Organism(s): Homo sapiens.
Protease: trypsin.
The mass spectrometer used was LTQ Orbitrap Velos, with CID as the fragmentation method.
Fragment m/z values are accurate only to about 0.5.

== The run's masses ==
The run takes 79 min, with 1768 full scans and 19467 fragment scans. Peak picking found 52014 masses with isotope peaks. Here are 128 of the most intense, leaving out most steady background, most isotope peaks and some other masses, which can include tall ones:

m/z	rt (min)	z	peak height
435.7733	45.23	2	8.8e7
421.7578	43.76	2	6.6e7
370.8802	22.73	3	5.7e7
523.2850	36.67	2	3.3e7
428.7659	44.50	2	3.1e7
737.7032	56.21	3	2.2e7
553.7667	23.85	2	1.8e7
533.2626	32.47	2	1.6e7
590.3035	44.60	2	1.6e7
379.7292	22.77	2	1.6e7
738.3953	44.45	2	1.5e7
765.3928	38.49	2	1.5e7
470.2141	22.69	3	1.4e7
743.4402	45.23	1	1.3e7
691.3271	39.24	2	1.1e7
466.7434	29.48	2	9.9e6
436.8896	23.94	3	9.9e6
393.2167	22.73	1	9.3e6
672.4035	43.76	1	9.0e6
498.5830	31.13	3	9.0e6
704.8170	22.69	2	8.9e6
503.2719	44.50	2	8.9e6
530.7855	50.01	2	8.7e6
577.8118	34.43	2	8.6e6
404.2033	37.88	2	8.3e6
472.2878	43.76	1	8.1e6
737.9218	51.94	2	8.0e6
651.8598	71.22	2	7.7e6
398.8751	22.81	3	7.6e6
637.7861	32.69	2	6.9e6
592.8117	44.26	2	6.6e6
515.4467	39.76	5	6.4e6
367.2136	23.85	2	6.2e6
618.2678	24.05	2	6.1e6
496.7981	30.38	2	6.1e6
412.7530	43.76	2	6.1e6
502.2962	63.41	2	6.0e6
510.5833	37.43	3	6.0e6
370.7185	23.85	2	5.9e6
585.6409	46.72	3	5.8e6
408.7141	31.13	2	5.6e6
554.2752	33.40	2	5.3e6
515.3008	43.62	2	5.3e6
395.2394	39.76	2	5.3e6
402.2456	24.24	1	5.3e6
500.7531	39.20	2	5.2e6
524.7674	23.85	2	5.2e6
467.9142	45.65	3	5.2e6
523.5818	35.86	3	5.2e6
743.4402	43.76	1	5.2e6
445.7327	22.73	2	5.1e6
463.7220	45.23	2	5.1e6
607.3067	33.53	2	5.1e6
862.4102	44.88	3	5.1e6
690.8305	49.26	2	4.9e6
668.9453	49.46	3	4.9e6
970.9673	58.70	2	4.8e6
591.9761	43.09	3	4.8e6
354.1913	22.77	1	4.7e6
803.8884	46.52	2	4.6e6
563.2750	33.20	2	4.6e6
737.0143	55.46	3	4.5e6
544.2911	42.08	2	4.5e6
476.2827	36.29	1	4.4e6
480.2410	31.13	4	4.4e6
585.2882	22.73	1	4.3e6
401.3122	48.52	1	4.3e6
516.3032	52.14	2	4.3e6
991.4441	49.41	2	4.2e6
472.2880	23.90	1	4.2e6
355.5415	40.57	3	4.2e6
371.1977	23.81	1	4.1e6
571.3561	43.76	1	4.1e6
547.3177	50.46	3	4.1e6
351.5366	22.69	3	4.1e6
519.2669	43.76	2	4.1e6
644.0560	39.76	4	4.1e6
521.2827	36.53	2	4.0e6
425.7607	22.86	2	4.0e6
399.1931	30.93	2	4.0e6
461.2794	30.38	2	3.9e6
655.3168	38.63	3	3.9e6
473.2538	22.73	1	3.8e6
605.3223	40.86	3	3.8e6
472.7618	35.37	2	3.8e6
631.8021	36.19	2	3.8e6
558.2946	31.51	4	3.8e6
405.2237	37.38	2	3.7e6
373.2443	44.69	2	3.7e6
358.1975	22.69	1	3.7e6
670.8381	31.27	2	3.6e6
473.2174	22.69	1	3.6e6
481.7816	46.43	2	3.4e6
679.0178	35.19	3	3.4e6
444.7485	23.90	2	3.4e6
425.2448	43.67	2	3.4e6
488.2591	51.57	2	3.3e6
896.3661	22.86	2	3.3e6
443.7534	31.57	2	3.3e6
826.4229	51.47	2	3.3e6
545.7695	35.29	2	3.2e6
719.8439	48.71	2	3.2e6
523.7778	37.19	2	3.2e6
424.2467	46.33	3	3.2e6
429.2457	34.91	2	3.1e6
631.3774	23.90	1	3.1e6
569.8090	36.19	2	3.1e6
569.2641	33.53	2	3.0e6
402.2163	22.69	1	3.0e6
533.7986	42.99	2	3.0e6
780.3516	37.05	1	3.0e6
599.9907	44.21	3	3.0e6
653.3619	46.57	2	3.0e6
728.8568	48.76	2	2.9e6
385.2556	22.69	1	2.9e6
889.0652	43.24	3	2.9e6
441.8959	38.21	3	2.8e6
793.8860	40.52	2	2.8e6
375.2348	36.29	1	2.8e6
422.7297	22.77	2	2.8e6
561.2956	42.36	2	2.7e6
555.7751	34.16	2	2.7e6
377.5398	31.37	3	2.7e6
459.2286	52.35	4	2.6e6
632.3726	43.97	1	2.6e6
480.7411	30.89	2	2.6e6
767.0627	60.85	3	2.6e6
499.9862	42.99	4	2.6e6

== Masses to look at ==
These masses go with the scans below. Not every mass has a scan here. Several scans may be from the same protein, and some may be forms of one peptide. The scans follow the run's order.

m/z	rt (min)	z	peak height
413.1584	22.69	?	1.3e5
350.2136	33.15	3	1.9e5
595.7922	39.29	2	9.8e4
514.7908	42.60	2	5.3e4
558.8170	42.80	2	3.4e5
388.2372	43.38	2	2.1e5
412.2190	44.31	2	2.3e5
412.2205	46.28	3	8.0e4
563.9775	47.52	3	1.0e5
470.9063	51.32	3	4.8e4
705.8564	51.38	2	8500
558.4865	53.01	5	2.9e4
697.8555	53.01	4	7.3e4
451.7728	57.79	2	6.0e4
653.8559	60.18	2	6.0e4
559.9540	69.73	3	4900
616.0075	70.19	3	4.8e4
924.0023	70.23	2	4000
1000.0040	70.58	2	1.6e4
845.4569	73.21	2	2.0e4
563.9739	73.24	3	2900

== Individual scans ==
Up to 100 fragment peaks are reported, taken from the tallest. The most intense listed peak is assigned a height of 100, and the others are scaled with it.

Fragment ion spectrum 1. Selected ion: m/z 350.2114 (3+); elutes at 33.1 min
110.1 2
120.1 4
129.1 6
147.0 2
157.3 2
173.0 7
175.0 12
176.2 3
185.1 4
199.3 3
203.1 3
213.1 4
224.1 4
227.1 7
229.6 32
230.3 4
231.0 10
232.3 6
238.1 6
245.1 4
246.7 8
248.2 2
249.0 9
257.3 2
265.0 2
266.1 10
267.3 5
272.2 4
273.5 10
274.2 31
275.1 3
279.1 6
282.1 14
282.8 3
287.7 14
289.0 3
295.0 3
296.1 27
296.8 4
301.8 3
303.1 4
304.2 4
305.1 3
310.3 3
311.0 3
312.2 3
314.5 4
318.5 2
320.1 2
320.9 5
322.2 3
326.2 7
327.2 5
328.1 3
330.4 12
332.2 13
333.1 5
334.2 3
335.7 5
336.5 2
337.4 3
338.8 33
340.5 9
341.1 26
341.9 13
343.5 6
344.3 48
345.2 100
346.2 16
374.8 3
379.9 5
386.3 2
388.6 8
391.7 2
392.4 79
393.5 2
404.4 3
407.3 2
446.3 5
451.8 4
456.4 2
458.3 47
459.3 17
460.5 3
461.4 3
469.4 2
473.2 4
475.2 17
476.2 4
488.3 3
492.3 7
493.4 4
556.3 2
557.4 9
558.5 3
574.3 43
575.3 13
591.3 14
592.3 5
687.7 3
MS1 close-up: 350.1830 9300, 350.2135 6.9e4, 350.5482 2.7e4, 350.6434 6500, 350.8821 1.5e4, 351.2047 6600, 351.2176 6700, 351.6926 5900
Annotation:
110.1,imm(H)
175.0,y1
229.6,y4^2
246.7,b4^2
249.0,b2-NH3
266.1,b2
274.2,y2
296.1,b5^2
345.2,y3
392.4,y7^2
458.3,y4
459.3,y4 iso1
475.2,b4-NH3
476.2,b4-NH3 iso1
492.3,b4
557.4,y5
558.5,y5 iso1
591.3,b5
592.3,b5 iso1
Rank 1: KHPEVLAVR (very high, 99%)

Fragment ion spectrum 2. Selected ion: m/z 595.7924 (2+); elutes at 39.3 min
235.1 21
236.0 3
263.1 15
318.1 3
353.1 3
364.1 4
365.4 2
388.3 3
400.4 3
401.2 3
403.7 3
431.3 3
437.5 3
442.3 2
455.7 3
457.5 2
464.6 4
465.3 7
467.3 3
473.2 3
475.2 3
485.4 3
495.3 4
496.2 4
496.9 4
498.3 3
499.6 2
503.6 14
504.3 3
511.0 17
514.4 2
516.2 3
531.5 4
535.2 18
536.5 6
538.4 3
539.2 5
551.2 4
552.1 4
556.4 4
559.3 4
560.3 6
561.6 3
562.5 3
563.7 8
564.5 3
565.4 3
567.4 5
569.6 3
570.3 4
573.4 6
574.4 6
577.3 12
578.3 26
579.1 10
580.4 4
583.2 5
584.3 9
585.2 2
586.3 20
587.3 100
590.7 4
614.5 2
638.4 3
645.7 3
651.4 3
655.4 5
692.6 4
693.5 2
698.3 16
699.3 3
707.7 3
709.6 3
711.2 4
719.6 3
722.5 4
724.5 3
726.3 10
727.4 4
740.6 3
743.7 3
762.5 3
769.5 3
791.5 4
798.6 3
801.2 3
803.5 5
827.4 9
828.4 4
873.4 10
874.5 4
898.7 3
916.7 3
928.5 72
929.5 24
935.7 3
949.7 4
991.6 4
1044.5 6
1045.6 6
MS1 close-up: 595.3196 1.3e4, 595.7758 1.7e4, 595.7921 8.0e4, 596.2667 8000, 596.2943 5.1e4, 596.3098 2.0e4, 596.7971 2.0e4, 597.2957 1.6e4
Annotation:
235.1,a2
263.1,b2
364.1,b3
388.3,y3
475.2,b4-H2O
535.2,y4
587.3,precursor-H2O^2
638.4,b5-H2O
698.3,y5
699.3,y5 iso1
827.4,y6
828.4,y6 iso1
928.5,y7
929.5,y7 iso1
1044.5,b8
Rank 1: YVTEYM[+15.9949]LQK (very high, 99%)

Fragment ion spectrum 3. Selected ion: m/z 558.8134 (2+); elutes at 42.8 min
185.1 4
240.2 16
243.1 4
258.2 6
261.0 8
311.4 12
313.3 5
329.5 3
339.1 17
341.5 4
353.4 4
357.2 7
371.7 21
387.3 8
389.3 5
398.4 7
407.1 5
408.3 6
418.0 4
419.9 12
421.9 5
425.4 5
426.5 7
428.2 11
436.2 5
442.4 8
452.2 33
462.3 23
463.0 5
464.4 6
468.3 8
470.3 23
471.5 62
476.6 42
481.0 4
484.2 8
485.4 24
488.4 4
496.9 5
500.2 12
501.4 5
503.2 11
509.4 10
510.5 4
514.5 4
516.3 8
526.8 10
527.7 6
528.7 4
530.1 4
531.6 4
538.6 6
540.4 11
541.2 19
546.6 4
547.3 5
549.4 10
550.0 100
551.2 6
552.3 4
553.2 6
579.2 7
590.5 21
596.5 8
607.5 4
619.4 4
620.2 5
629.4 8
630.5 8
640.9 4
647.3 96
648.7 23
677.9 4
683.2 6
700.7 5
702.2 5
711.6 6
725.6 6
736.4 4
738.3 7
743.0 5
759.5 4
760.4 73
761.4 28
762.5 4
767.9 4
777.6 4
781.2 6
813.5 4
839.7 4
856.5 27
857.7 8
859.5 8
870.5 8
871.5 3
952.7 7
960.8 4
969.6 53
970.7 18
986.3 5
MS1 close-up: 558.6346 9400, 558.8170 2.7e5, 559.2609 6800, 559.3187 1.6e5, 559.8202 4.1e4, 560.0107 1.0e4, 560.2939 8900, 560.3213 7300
Annotation:
240.2,b3-H2O
243.1,y2-H2O
258.2,b3
357.2,b4
389.3,y3
452.2,b5-H2O
470.3,b5
485.4,b10^2 or y4-H2O
503.2,y4
509.4,y10^2 or b6-H2O
550.0,precursor-H2O^2
629.4,y6-H2O
647.3,y6
760.4,y7
761.4,y7 iso1
856.5,b9
857.7,b9 iso1
859.5,y8
969.6,b10
970.7,b10 iso1
Rank 1: VGTVIGSNKLE (very high, 99%)

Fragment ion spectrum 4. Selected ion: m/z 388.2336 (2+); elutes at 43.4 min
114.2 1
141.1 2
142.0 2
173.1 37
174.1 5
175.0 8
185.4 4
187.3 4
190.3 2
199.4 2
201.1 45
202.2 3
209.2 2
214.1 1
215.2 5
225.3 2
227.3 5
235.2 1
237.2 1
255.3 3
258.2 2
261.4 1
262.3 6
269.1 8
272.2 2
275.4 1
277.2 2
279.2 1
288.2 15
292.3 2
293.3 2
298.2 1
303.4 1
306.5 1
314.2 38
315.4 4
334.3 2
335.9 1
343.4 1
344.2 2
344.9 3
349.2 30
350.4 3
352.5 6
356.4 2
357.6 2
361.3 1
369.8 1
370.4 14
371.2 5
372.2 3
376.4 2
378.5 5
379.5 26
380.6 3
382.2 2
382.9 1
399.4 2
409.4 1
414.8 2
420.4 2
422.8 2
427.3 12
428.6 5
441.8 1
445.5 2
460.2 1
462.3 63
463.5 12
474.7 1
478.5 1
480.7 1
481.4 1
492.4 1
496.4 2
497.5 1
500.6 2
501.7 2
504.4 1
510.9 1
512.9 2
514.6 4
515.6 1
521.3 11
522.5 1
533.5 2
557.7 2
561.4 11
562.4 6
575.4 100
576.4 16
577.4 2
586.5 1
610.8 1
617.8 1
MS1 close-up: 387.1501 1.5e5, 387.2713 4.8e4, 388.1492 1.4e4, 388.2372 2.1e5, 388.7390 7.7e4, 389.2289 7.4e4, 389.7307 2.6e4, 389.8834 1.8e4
Annotation:
173.1,a2
175.0,y1
201.1,b2
262.3,y2
288.2,y5^2
314.2,b3
349.2,y3
350.4,y3 iso1
379.5,precursor-H2O^2
427.3,b4
462.3,y4
575.4,y5
576.4,y5 iso1
Rank 1: SLILSSR (very high, 99%)

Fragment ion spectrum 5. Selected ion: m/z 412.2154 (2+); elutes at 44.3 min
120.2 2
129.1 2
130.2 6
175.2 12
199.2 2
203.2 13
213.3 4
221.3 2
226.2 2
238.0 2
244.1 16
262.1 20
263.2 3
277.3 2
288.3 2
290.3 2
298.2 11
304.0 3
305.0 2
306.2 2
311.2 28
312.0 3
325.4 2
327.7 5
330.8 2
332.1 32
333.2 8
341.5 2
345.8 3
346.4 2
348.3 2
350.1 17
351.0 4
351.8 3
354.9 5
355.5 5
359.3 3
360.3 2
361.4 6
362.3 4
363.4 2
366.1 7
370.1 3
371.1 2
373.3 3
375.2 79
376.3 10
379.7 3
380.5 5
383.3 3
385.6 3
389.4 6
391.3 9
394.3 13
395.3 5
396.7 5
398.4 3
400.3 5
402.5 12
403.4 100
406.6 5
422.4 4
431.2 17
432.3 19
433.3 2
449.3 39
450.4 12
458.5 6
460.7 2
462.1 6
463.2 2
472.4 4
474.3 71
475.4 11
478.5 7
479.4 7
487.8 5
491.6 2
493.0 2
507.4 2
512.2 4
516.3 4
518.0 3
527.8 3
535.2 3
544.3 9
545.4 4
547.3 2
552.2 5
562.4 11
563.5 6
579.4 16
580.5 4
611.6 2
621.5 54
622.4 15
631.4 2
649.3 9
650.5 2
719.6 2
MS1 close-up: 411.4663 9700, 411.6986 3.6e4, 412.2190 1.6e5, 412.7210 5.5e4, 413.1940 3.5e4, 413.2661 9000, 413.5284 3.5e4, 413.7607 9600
Annotation:
120.2,imm(F)
175.2,y1
203.2,b2
244.1,y2-H2O
262.1,y2
311.2,y5^2
332.1,b3-H2O
350.1,b3
351.0,b3 iso1
375.2,y3
376.3,y3 iso1
403.4,precursor-H2O^2
431.2,b4-H2O
449.3,b4
450.4,b4 iso1
474.3,y4
475.4,y4 iso1
544.3,b5-H2O
545.4,b5-H2O iso1
562.4,b5
621.5,y5
622.4,y5 iso1
631.4,b6-H2O
649.3,b6
650.5,b6 iso1
Rank 1: DSFVLSR (very high, 99%)

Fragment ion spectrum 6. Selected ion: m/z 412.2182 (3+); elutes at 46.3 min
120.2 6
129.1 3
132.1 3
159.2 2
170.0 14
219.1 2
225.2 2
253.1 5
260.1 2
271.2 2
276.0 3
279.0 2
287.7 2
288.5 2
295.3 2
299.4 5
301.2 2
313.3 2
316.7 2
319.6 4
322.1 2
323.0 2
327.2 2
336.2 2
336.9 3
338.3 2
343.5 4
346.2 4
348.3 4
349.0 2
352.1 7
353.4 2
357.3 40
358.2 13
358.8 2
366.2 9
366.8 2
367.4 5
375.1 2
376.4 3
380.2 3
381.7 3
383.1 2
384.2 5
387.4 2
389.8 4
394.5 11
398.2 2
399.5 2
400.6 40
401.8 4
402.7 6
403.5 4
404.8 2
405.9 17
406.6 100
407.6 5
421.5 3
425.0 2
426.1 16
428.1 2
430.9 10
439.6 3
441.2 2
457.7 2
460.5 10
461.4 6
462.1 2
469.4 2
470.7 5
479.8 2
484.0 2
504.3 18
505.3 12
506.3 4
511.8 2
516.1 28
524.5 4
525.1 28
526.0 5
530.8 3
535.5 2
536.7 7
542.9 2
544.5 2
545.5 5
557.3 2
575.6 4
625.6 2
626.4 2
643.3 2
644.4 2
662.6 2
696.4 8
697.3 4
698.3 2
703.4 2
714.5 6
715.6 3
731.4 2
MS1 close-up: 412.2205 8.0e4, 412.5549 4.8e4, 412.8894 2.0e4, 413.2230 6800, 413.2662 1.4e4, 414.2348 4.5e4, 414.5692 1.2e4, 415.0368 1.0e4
Annotation:
120.2,imm(F)
357.3,y3
358.2,y3 iso1
366.2,b6^2
406.6,precursor-H2O^3
430.9,b7-H2O^2
460.5,y8^2
504.3,y4
525.1,y9^2
Rank 1: WEKESAFPLK (very high, 99%)

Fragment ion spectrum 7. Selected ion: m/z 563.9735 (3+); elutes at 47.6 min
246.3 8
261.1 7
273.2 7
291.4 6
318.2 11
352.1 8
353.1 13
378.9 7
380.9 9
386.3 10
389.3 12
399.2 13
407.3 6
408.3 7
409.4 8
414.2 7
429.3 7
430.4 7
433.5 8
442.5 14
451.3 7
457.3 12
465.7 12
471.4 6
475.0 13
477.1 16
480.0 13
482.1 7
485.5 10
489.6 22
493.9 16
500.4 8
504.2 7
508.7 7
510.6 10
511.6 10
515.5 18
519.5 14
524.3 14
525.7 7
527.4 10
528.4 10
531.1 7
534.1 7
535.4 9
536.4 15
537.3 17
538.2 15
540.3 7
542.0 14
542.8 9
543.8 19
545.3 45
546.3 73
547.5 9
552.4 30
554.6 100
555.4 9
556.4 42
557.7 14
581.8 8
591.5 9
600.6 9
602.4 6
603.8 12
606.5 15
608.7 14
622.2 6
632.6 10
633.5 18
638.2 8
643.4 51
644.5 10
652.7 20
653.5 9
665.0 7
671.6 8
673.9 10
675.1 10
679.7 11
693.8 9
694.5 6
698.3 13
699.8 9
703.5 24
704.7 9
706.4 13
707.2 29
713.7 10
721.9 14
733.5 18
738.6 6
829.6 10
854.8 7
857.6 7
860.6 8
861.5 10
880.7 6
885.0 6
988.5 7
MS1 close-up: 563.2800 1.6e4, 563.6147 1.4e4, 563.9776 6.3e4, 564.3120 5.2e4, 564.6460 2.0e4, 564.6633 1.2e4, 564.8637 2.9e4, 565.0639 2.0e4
Annotation: none
Rank 1: no confident match

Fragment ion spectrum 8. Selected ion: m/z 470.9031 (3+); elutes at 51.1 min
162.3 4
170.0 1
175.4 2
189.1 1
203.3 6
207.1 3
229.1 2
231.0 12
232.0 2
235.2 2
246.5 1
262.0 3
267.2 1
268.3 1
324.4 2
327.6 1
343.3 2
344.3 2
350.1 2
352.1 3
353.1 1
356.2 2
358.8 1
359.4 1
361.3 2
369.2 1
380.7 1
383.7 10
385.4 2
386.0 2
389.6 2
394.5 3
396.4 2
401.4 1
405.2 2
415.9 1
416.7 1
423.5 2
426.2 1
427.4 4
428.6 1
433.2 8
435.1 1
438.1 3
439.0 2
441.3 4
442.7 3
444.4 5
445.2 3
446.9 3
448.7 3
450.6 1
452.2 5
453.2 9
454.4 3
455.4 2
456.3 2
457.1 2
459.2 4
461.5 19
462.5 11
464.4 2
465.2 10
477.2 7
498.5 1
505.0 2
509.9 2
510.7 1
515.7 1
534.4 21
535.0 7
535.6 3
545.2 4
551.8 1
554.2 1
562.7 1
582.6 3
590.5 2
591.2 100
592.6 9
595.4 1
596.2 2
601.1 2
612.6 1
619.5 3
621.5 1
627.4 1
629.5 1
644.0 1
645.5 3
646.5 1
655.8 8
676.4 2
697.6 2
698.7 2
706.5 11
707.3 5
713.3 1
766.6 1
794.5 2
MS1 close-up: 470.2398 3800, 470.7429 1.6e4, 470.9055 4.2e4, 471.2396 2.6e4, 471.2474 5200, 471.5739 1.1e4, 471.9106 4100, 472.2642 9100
Annotation:
231.0,b2
383.7,y6^2
459.2,b4
465.2,precursor-H2O^3
534.4,y9^2
591.2,y10^2
Rank 1: TEIDADFPHPLR (very high, 99%)

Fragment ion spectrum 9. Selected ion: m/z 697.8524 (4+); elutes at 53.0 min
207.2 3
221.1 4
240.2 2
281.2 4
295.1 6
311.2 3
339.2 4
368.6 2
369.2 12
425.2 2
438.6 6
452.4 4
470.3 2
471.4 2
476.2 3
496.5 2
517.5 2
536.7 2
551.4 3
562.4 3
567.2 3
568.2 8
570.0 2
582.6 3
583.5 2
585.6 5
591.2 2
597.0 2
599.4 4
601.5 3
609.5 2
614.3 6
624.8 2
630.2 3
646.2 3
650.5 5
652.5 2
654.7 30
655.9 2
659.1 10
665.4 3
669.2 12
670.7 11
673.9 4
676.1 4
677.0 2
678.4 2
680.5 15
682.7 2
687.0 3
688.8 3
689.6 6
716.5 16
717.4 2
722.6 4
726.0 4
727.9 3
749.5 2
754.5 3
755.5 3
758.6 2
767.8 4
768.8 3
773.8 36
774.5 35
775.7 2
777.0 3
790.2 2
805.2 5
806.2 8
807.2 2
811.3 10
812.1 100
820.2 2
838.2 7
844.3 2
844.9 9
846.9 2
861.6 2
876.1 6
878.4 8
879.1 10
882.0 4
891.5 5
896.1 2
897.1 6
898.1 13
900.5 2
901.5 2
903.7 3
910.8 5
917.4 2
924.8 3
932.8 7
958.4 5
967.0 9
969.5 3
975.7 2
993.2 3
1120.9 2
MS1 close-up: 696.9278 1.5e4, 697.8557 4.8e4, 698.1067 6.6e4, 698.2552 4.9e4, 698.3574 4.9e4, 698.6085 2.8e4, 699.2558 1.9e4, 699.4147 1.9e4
Annotation:
470.3,b5
562.4,y4
670.7,b13-H2O^2 or b13-NH3^2
716.5,y12^2
773.8,y20^3
878.4,y23^3
967.0,y16^2
969.5,b10
Rank 1: VGTVIGSNKLEQMPSKEDAIEHFMK (very high, 99%)

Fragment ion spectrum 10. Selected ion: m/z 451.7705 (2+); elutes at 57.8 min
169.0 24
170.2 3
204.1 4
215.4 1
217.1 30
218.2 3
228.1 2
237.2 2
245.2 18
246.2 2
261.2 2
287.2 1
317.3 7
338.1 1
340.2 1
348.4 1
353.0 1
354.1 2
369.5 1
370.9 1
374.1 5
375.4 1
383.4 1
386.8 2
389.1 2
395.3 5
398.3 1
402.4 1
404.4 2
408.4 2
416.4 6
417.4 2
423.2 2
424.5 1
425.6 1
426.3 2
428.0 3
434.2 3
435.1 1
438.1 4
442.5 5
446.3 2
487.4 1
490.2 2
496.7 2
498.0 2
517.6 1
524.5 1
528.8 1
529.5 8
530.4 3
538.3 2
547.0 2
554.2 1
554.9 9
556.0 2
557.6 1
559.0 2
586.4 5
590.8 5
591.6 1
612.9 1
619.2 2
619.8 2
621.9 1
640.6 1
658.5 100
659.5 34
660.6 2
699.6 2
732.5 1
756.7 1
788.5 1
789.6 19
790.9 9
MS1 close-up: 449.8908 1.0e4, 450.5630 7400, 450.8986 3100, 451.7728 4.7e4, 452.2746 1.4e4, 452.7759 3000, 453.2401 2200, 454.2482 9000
Annotation:
204.1,y2
245.2,b2
317.3,y3
416.4,y4
417.4,y4 iso1
529.5,y5
530.4,y5 iso1
586.4,b5
658.5,y6
659.5,y6 iso1
789.6,y7
Rank 1: IMELVLGK (very high, 99%)

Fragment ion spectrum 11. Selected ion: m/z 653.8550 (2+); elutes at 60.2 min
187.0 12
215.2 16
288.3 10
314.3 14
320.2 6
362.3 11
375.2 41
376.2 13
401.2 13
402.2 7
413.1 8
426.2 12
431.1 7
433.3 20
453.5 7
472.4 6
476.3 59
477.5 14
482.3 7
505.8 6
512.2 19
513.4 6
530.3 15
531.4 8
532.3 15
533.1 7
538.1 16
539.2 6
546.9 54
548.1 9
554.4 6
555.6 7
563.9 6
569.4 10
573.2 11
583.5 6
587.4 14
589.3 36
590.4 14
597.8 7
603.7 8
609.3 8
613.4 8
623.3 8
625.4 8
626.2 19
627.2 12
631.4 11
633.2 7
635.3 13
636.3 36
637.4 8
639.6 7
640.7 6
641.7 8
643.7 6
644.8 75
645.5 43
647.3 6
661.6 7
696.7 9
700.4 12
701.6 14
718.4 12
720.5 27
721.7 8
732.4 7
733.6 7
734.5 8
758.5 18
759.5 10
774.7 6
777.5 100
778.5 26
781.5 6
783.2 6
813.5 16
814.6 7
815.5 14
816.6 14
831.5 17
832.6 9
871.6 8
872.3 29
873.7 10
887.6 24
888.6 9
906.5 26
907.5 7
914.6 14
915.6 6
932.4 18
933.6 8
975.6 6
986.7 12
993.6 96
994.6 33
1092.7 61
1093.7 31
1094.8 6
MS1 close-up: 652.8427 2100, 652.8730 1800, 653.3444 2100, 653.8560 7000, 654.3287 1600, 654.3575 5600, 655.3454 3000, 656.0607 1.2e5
Annotation:
215.2,b2
288.3,y2
314.3,b3
375.2,y3
376.2,y3 iso1
401.2,b4
476.3,y4
477.5,y4 iso1
512.2,b5-H2O
513.4,b5-H2O iso1
530.3,b5
546.9,y10^2
569.4,b6-H2O
587.4,b6
589.3,y5
590.4,y5 iso1
644.8,precursor-H2O^2
700.4,b7-H2O
718.4,b7
720.5,y6
721.7,y6 iso1
777.5,y7
778.5,y7 iso1
813.5,b8-H2O
814.6,b8-H2O iso1
831.5,b8
832.6,b8 iso1
906.5,y8
907.5,y8 iso1
914.6,b9-H2O
915.6,b9-H2O iso1
975.6,y9-H2O
993.6,y9
994.6,y9 iso1
1092.7,y10
1093.7,y10 iso1
Rank 1: TLVSEGMLTSLR (very high, 99%)

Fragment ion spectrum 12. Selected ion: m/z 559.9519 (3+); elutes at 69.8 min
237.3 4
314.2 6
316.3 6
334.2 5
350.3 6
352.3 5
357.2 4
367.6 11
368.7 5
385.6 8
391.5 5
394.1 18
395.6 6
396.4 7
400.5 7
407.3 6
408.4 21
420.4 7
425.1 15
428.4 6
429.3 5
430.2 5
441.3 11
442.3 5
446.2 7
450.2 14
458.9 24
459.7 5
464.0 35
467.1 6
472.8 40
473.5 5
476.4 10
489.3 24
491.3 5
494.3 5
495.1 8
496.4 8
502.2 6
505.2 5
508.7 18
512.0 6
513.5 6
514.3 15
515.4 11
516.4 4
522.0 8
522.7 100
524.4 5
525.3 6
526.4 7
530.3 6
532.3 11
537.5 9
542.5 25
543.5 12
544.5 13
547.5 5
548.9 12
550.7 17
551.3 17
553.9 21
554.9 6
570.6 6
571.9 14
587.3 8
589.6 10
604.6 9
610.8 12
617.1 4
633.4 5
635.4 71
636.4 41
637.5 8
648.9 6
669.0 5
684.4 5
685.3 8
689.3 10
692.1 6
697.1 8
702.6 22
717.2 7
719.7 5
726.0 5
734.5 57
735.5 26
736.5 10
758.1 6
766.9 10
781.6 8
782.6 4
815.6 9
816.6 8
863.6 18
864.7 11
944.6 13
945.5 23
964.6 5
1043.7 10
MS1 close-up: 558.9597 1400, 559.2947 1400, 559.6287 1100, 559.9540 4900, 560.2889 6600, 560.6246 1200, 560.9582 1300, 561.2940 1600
Annotation:
408.4,b7^2
464.0,b8-H2O^2
472.8,b8^2
522.7,b9^2 or y4
587.3,b5
635.4,y5
702.6,b6
734.5,y6
735.5,y6 iso1
815.6,b7
863.6,y7
864.7,y7 iso1
944.6,b8
1043.7,b9
Rank 1: THNAYDLEVIDIFK (very high, 99%)

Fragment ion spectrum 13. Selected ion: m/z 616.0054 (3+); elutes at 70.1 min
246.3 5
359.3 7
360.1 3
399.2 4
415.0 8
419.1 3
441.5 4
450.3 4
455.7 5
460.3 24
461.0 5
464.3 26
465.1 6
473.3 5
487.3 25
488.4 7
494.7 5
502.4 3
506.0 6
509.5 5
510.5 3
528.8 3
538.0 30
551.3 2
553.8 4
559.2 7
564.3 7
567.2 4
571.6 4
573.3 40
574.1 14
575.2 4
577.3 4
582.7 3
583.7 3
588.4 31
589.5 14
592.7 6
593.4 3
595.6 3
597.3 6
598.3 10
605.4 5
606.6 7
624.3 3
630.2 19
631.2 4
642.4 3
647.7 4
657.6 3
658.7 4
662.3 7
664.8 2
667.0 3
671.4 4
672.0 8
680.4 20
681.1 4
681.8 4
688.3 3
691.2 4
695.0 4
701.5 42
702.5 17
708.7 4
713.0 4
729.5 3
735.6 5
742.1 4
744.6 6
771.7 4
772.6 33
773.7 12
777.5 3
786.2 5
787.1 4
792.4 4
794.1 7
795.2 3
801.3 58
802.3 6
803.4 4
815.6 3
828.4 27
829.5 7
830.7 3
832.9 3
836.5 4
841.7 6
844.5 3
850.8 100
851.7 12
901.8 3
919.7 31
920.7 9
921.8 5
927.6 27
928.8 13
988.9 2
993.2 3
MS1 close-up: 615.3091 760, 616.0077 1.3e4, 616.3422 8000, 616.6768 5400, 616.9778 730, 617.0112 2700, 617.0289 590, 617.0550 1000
Annotation:
246.3,y2
359.3,y3
460.3,y8^2
464.3,b9^2
487.3,y4
488.4,y4 iso1
538.0,b10^2
573.3,b11^2
588.4,y5
589.5,y5 iso1
630.2,b12^2 or y12-NH3^2
642.4,b6
680.4,b13^2
701.5,y6
702.5,y6 iso1
772.6,y7
773.7,y7 iso1
801.3,b15^2
828.4,b8
829.5,b8 iso1
850.8,b16^2
919.7,y8
920.7,y8 iso1
927.6,b9
928.8,b9 iso1
Rank 1: RLEDGAEGVFAITQLVK (very high, 99%)

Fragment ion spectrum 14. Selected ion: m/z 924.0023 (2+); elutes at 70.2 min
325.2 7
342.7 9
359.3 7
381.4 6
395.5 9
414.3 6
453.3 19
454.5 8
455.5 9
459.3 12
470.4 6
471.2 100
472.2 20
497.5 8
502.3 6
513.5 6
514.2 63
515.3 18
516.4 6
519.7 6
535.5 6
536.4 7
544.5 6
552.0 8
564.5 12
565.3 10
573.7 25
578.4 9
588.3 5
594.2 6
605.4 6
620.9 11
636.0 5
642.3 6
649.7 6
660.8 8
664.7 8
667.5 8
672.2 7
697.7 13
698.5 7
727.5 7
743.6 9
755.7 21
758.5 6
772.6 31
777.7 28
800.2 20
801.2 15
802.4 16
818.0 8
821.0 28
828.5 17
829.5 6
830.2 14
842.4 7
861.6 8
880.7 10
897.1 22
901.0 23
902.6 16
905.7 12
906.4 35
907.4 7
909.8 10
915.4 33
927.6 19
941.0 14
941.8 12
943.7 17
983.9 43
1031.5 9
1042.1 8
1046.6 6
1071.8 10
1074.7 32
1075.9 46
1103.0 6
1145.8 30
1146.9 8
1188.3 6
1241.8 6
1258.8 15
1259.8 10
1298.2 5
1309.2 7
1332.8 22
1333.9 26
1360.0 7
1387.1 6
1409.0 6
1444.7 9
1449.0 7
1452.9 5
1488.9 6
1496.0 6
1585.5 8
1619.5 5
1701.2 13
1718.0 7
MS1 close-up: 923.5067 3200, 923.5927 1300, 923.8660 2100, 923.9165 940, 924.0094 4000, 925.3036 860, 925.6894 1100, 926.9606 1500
Annotation:
359.3,y3
381.4,b3-H2O
470.4,y4-NH3
514.2,b4
515.3,b4 iso1
772.6,y7
828.5,b8
829.5,b8 iso1
927.6,b9
1074.7,b10
1075.9,y10
1145.8,b11
1146.9,b11 iso1
1241.8,b12-NH3
1258.8,b12 or y12-NH3
1332.8,y13
Rank 1: RLEDGAEGVFAITQLVK with an M+1 precursor (very high, 99%)

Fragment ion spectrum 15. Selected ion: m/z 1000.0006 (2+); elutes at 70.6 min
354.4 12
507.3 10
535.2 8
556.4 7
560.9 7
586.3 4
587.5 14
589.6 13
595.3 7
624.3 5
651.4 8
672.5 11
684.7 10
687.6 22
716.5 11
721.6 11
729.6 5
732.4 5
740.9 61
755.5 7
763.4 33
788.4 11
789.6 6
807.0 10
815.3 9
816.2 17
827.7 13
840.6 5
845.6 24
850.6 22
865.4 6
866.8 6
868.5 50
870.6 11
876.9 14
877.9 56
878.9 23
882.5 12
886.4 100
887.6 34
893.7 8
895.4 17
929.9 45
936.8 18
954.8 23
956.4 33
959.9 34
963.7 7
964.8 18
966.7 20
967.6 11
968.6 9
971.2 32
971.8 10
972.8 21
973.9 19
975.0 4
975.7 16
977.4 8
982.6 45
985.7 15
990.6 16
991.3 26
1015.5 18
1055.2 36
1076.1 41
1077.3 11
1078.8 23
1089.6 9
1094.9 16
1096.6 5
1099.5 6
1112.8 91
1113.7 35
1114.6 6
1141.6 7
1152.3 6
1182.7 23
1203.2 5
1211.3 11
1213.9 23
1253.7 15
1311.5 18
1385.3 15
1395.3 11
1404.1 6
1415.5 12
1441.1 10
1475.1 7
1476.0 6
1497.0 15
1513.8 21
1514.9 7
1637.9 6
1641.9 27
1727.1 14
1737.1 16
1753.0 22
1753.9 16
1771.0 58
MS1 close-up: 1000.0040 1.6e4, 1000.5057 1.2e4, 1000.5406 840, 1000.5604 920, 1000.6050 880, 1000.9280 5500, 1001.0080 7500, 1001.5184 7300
Annotation:
507.3,b5-H2O
587.5,y5
672.5,b6
870.6,b8-NH3
886.4,y8
966.7,b9-H2O
991.3,precursor-H2O^2
1015.5,y9
1096.6,b10-NH3
1112.8,y10
1213.9,y11
1513.8,b14
1514.9,b14 iso1
1641.9,b15
1753.0,b16-H2O
1771.0,b16
Rank 1: NIPSIFNTPEPTTTQEPL (very high, 99%)

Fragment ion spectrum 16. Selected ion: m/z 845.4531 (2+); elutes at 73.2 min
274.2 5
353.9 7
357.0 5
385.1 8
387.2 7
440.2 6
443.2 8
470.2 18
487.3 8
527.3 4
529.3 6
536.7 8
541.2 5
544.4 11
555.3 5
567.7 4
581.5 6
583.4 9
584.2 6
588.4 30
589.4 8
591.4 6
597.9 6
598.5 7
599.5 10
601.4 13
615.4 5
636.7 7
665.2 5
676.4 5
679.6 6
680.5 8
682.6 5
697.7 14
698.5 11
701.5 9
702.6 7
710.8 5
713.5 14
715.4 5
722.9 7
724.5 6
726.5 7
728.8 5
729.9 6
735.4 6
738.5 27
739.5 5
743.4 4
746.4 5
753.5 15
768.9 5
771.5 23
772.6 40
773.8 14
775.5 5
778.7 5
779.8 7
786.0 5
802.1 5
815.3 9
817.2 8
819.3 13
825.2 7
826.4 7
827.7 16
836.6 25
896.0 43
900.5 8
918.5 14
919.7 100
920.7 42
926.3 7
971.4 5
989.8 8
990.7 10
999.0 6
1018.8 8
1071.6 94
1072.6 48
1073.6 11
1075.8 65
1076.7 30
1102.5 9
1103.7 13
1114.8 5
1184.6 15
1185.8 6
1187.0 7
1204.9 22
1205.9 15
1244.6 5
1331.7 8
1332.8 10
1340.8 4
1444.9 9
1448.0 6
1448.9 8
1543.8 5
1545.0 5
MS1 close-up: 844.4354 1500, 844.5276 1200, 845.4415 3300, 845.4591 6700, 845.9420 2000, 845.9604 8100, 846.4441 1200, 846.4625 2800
Compared with scan 13, the neutral mass is about 156.10 Da lighter. Shared peaks include that scan's y4, y5, y6, y7 and y8. Shifted by that mass: that scan's b9 to 771.5 (b8 here).
Annotation:
387.2,a4
487.3,y4
588.4,y5
589.4,y5 iso1
615.4,b6
701.5,y6
724.5,y14^2
753.5,b8-H2O
771.5,b8
772.6,y7
773.8,y7 iso1
836.6,precursor-H2O^2
900.5,b9-H2O
918.5,b9
919.7,y8
920.7,y8 iso1
1018.8,y9
1075.8,y10
1076.7,y10 iso1
1102.5,b11
1204.9,y11
1205.9,y11 iso1
1331.7,b13
1332.8,y13
1444.9,b14
1448.0,y14
1543.8,b15
1545.0,b15 iso1
Rank 1: LEDGAEGVFAITQLVK (very high, 99%)

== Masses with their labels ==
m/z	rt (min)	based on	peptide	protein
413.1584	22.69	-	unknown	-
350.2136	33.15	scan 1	KHPEVLAVR	PRDM15
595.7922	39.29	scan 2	YVTEYM[+15.9949]LQK	PRDM15
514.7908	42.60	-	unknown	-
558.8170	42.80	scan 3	VGTVIGSNKLE	PARP1
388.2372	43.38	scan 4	SLILSSR	PRDM15 (or a close relative)
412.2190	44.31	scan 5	DSFVLSR	PRDM15
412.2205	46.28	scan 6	WEKESAFPLK	PRDM15
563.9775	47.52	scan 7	unknown	-
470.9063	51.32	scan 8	TEIDADFPHPLR	POLK
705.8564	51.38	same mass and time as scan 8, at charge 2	TEIDADFPHPLR	POLK
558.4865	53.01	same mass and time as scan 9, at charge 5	VGTVIGSNKLEQMPSKEDAIEHFMK	PARP1
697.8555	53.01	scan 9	VGTVIGSNKLEQMPSKEDAIEHFMK	PARP1
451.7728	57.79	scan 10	IMELVLGK	PRDM15
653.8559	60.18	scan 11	TLVSEGMLTSLR	BBX
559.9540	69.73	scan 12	THNAYDLEVIDIFK	PARP1
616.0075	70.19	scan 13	RLEDGAEGVFAITQLVK	PRDM15
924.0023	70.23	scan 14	RLEDGAEGVFAITQLVK with an M+1 precursor	PRDM15
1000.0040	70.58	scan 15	NIPSIFNTPEPTTTQEPL	BBX
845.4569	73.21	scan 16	LEDGAEGVFAITQLVK	PRDM15
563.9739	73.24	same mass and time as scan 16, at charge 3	LEDGAEGVFAITQLVK	PRDM15

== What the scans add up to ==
- Scans 1, 2, 4, 5, 6, 10, 13, 14 and 16: 8 peptides of PR domain zinc finger protein 15 (PRDM15, P57071). These scans cover residues 36-42, 55-71, 86-95, 314-321, 348-354, 839-847 and 881-889 of its 1141 residues. 1 of the peptides could also come from a close relative.
- Scans 3, 9 and 12: 3 peptides of Poly [ADP-ribose] polymerase 1 (PARP1, P09874). These scans cover residues 592-616 and 825-838 of its 1014 residues.
- Scans 11 and 15: 2 peptides of HMG box transcription factor BBX (BBX, Q8WY36). These scans cover residues 622-633 and 802-819 of its 941 residues.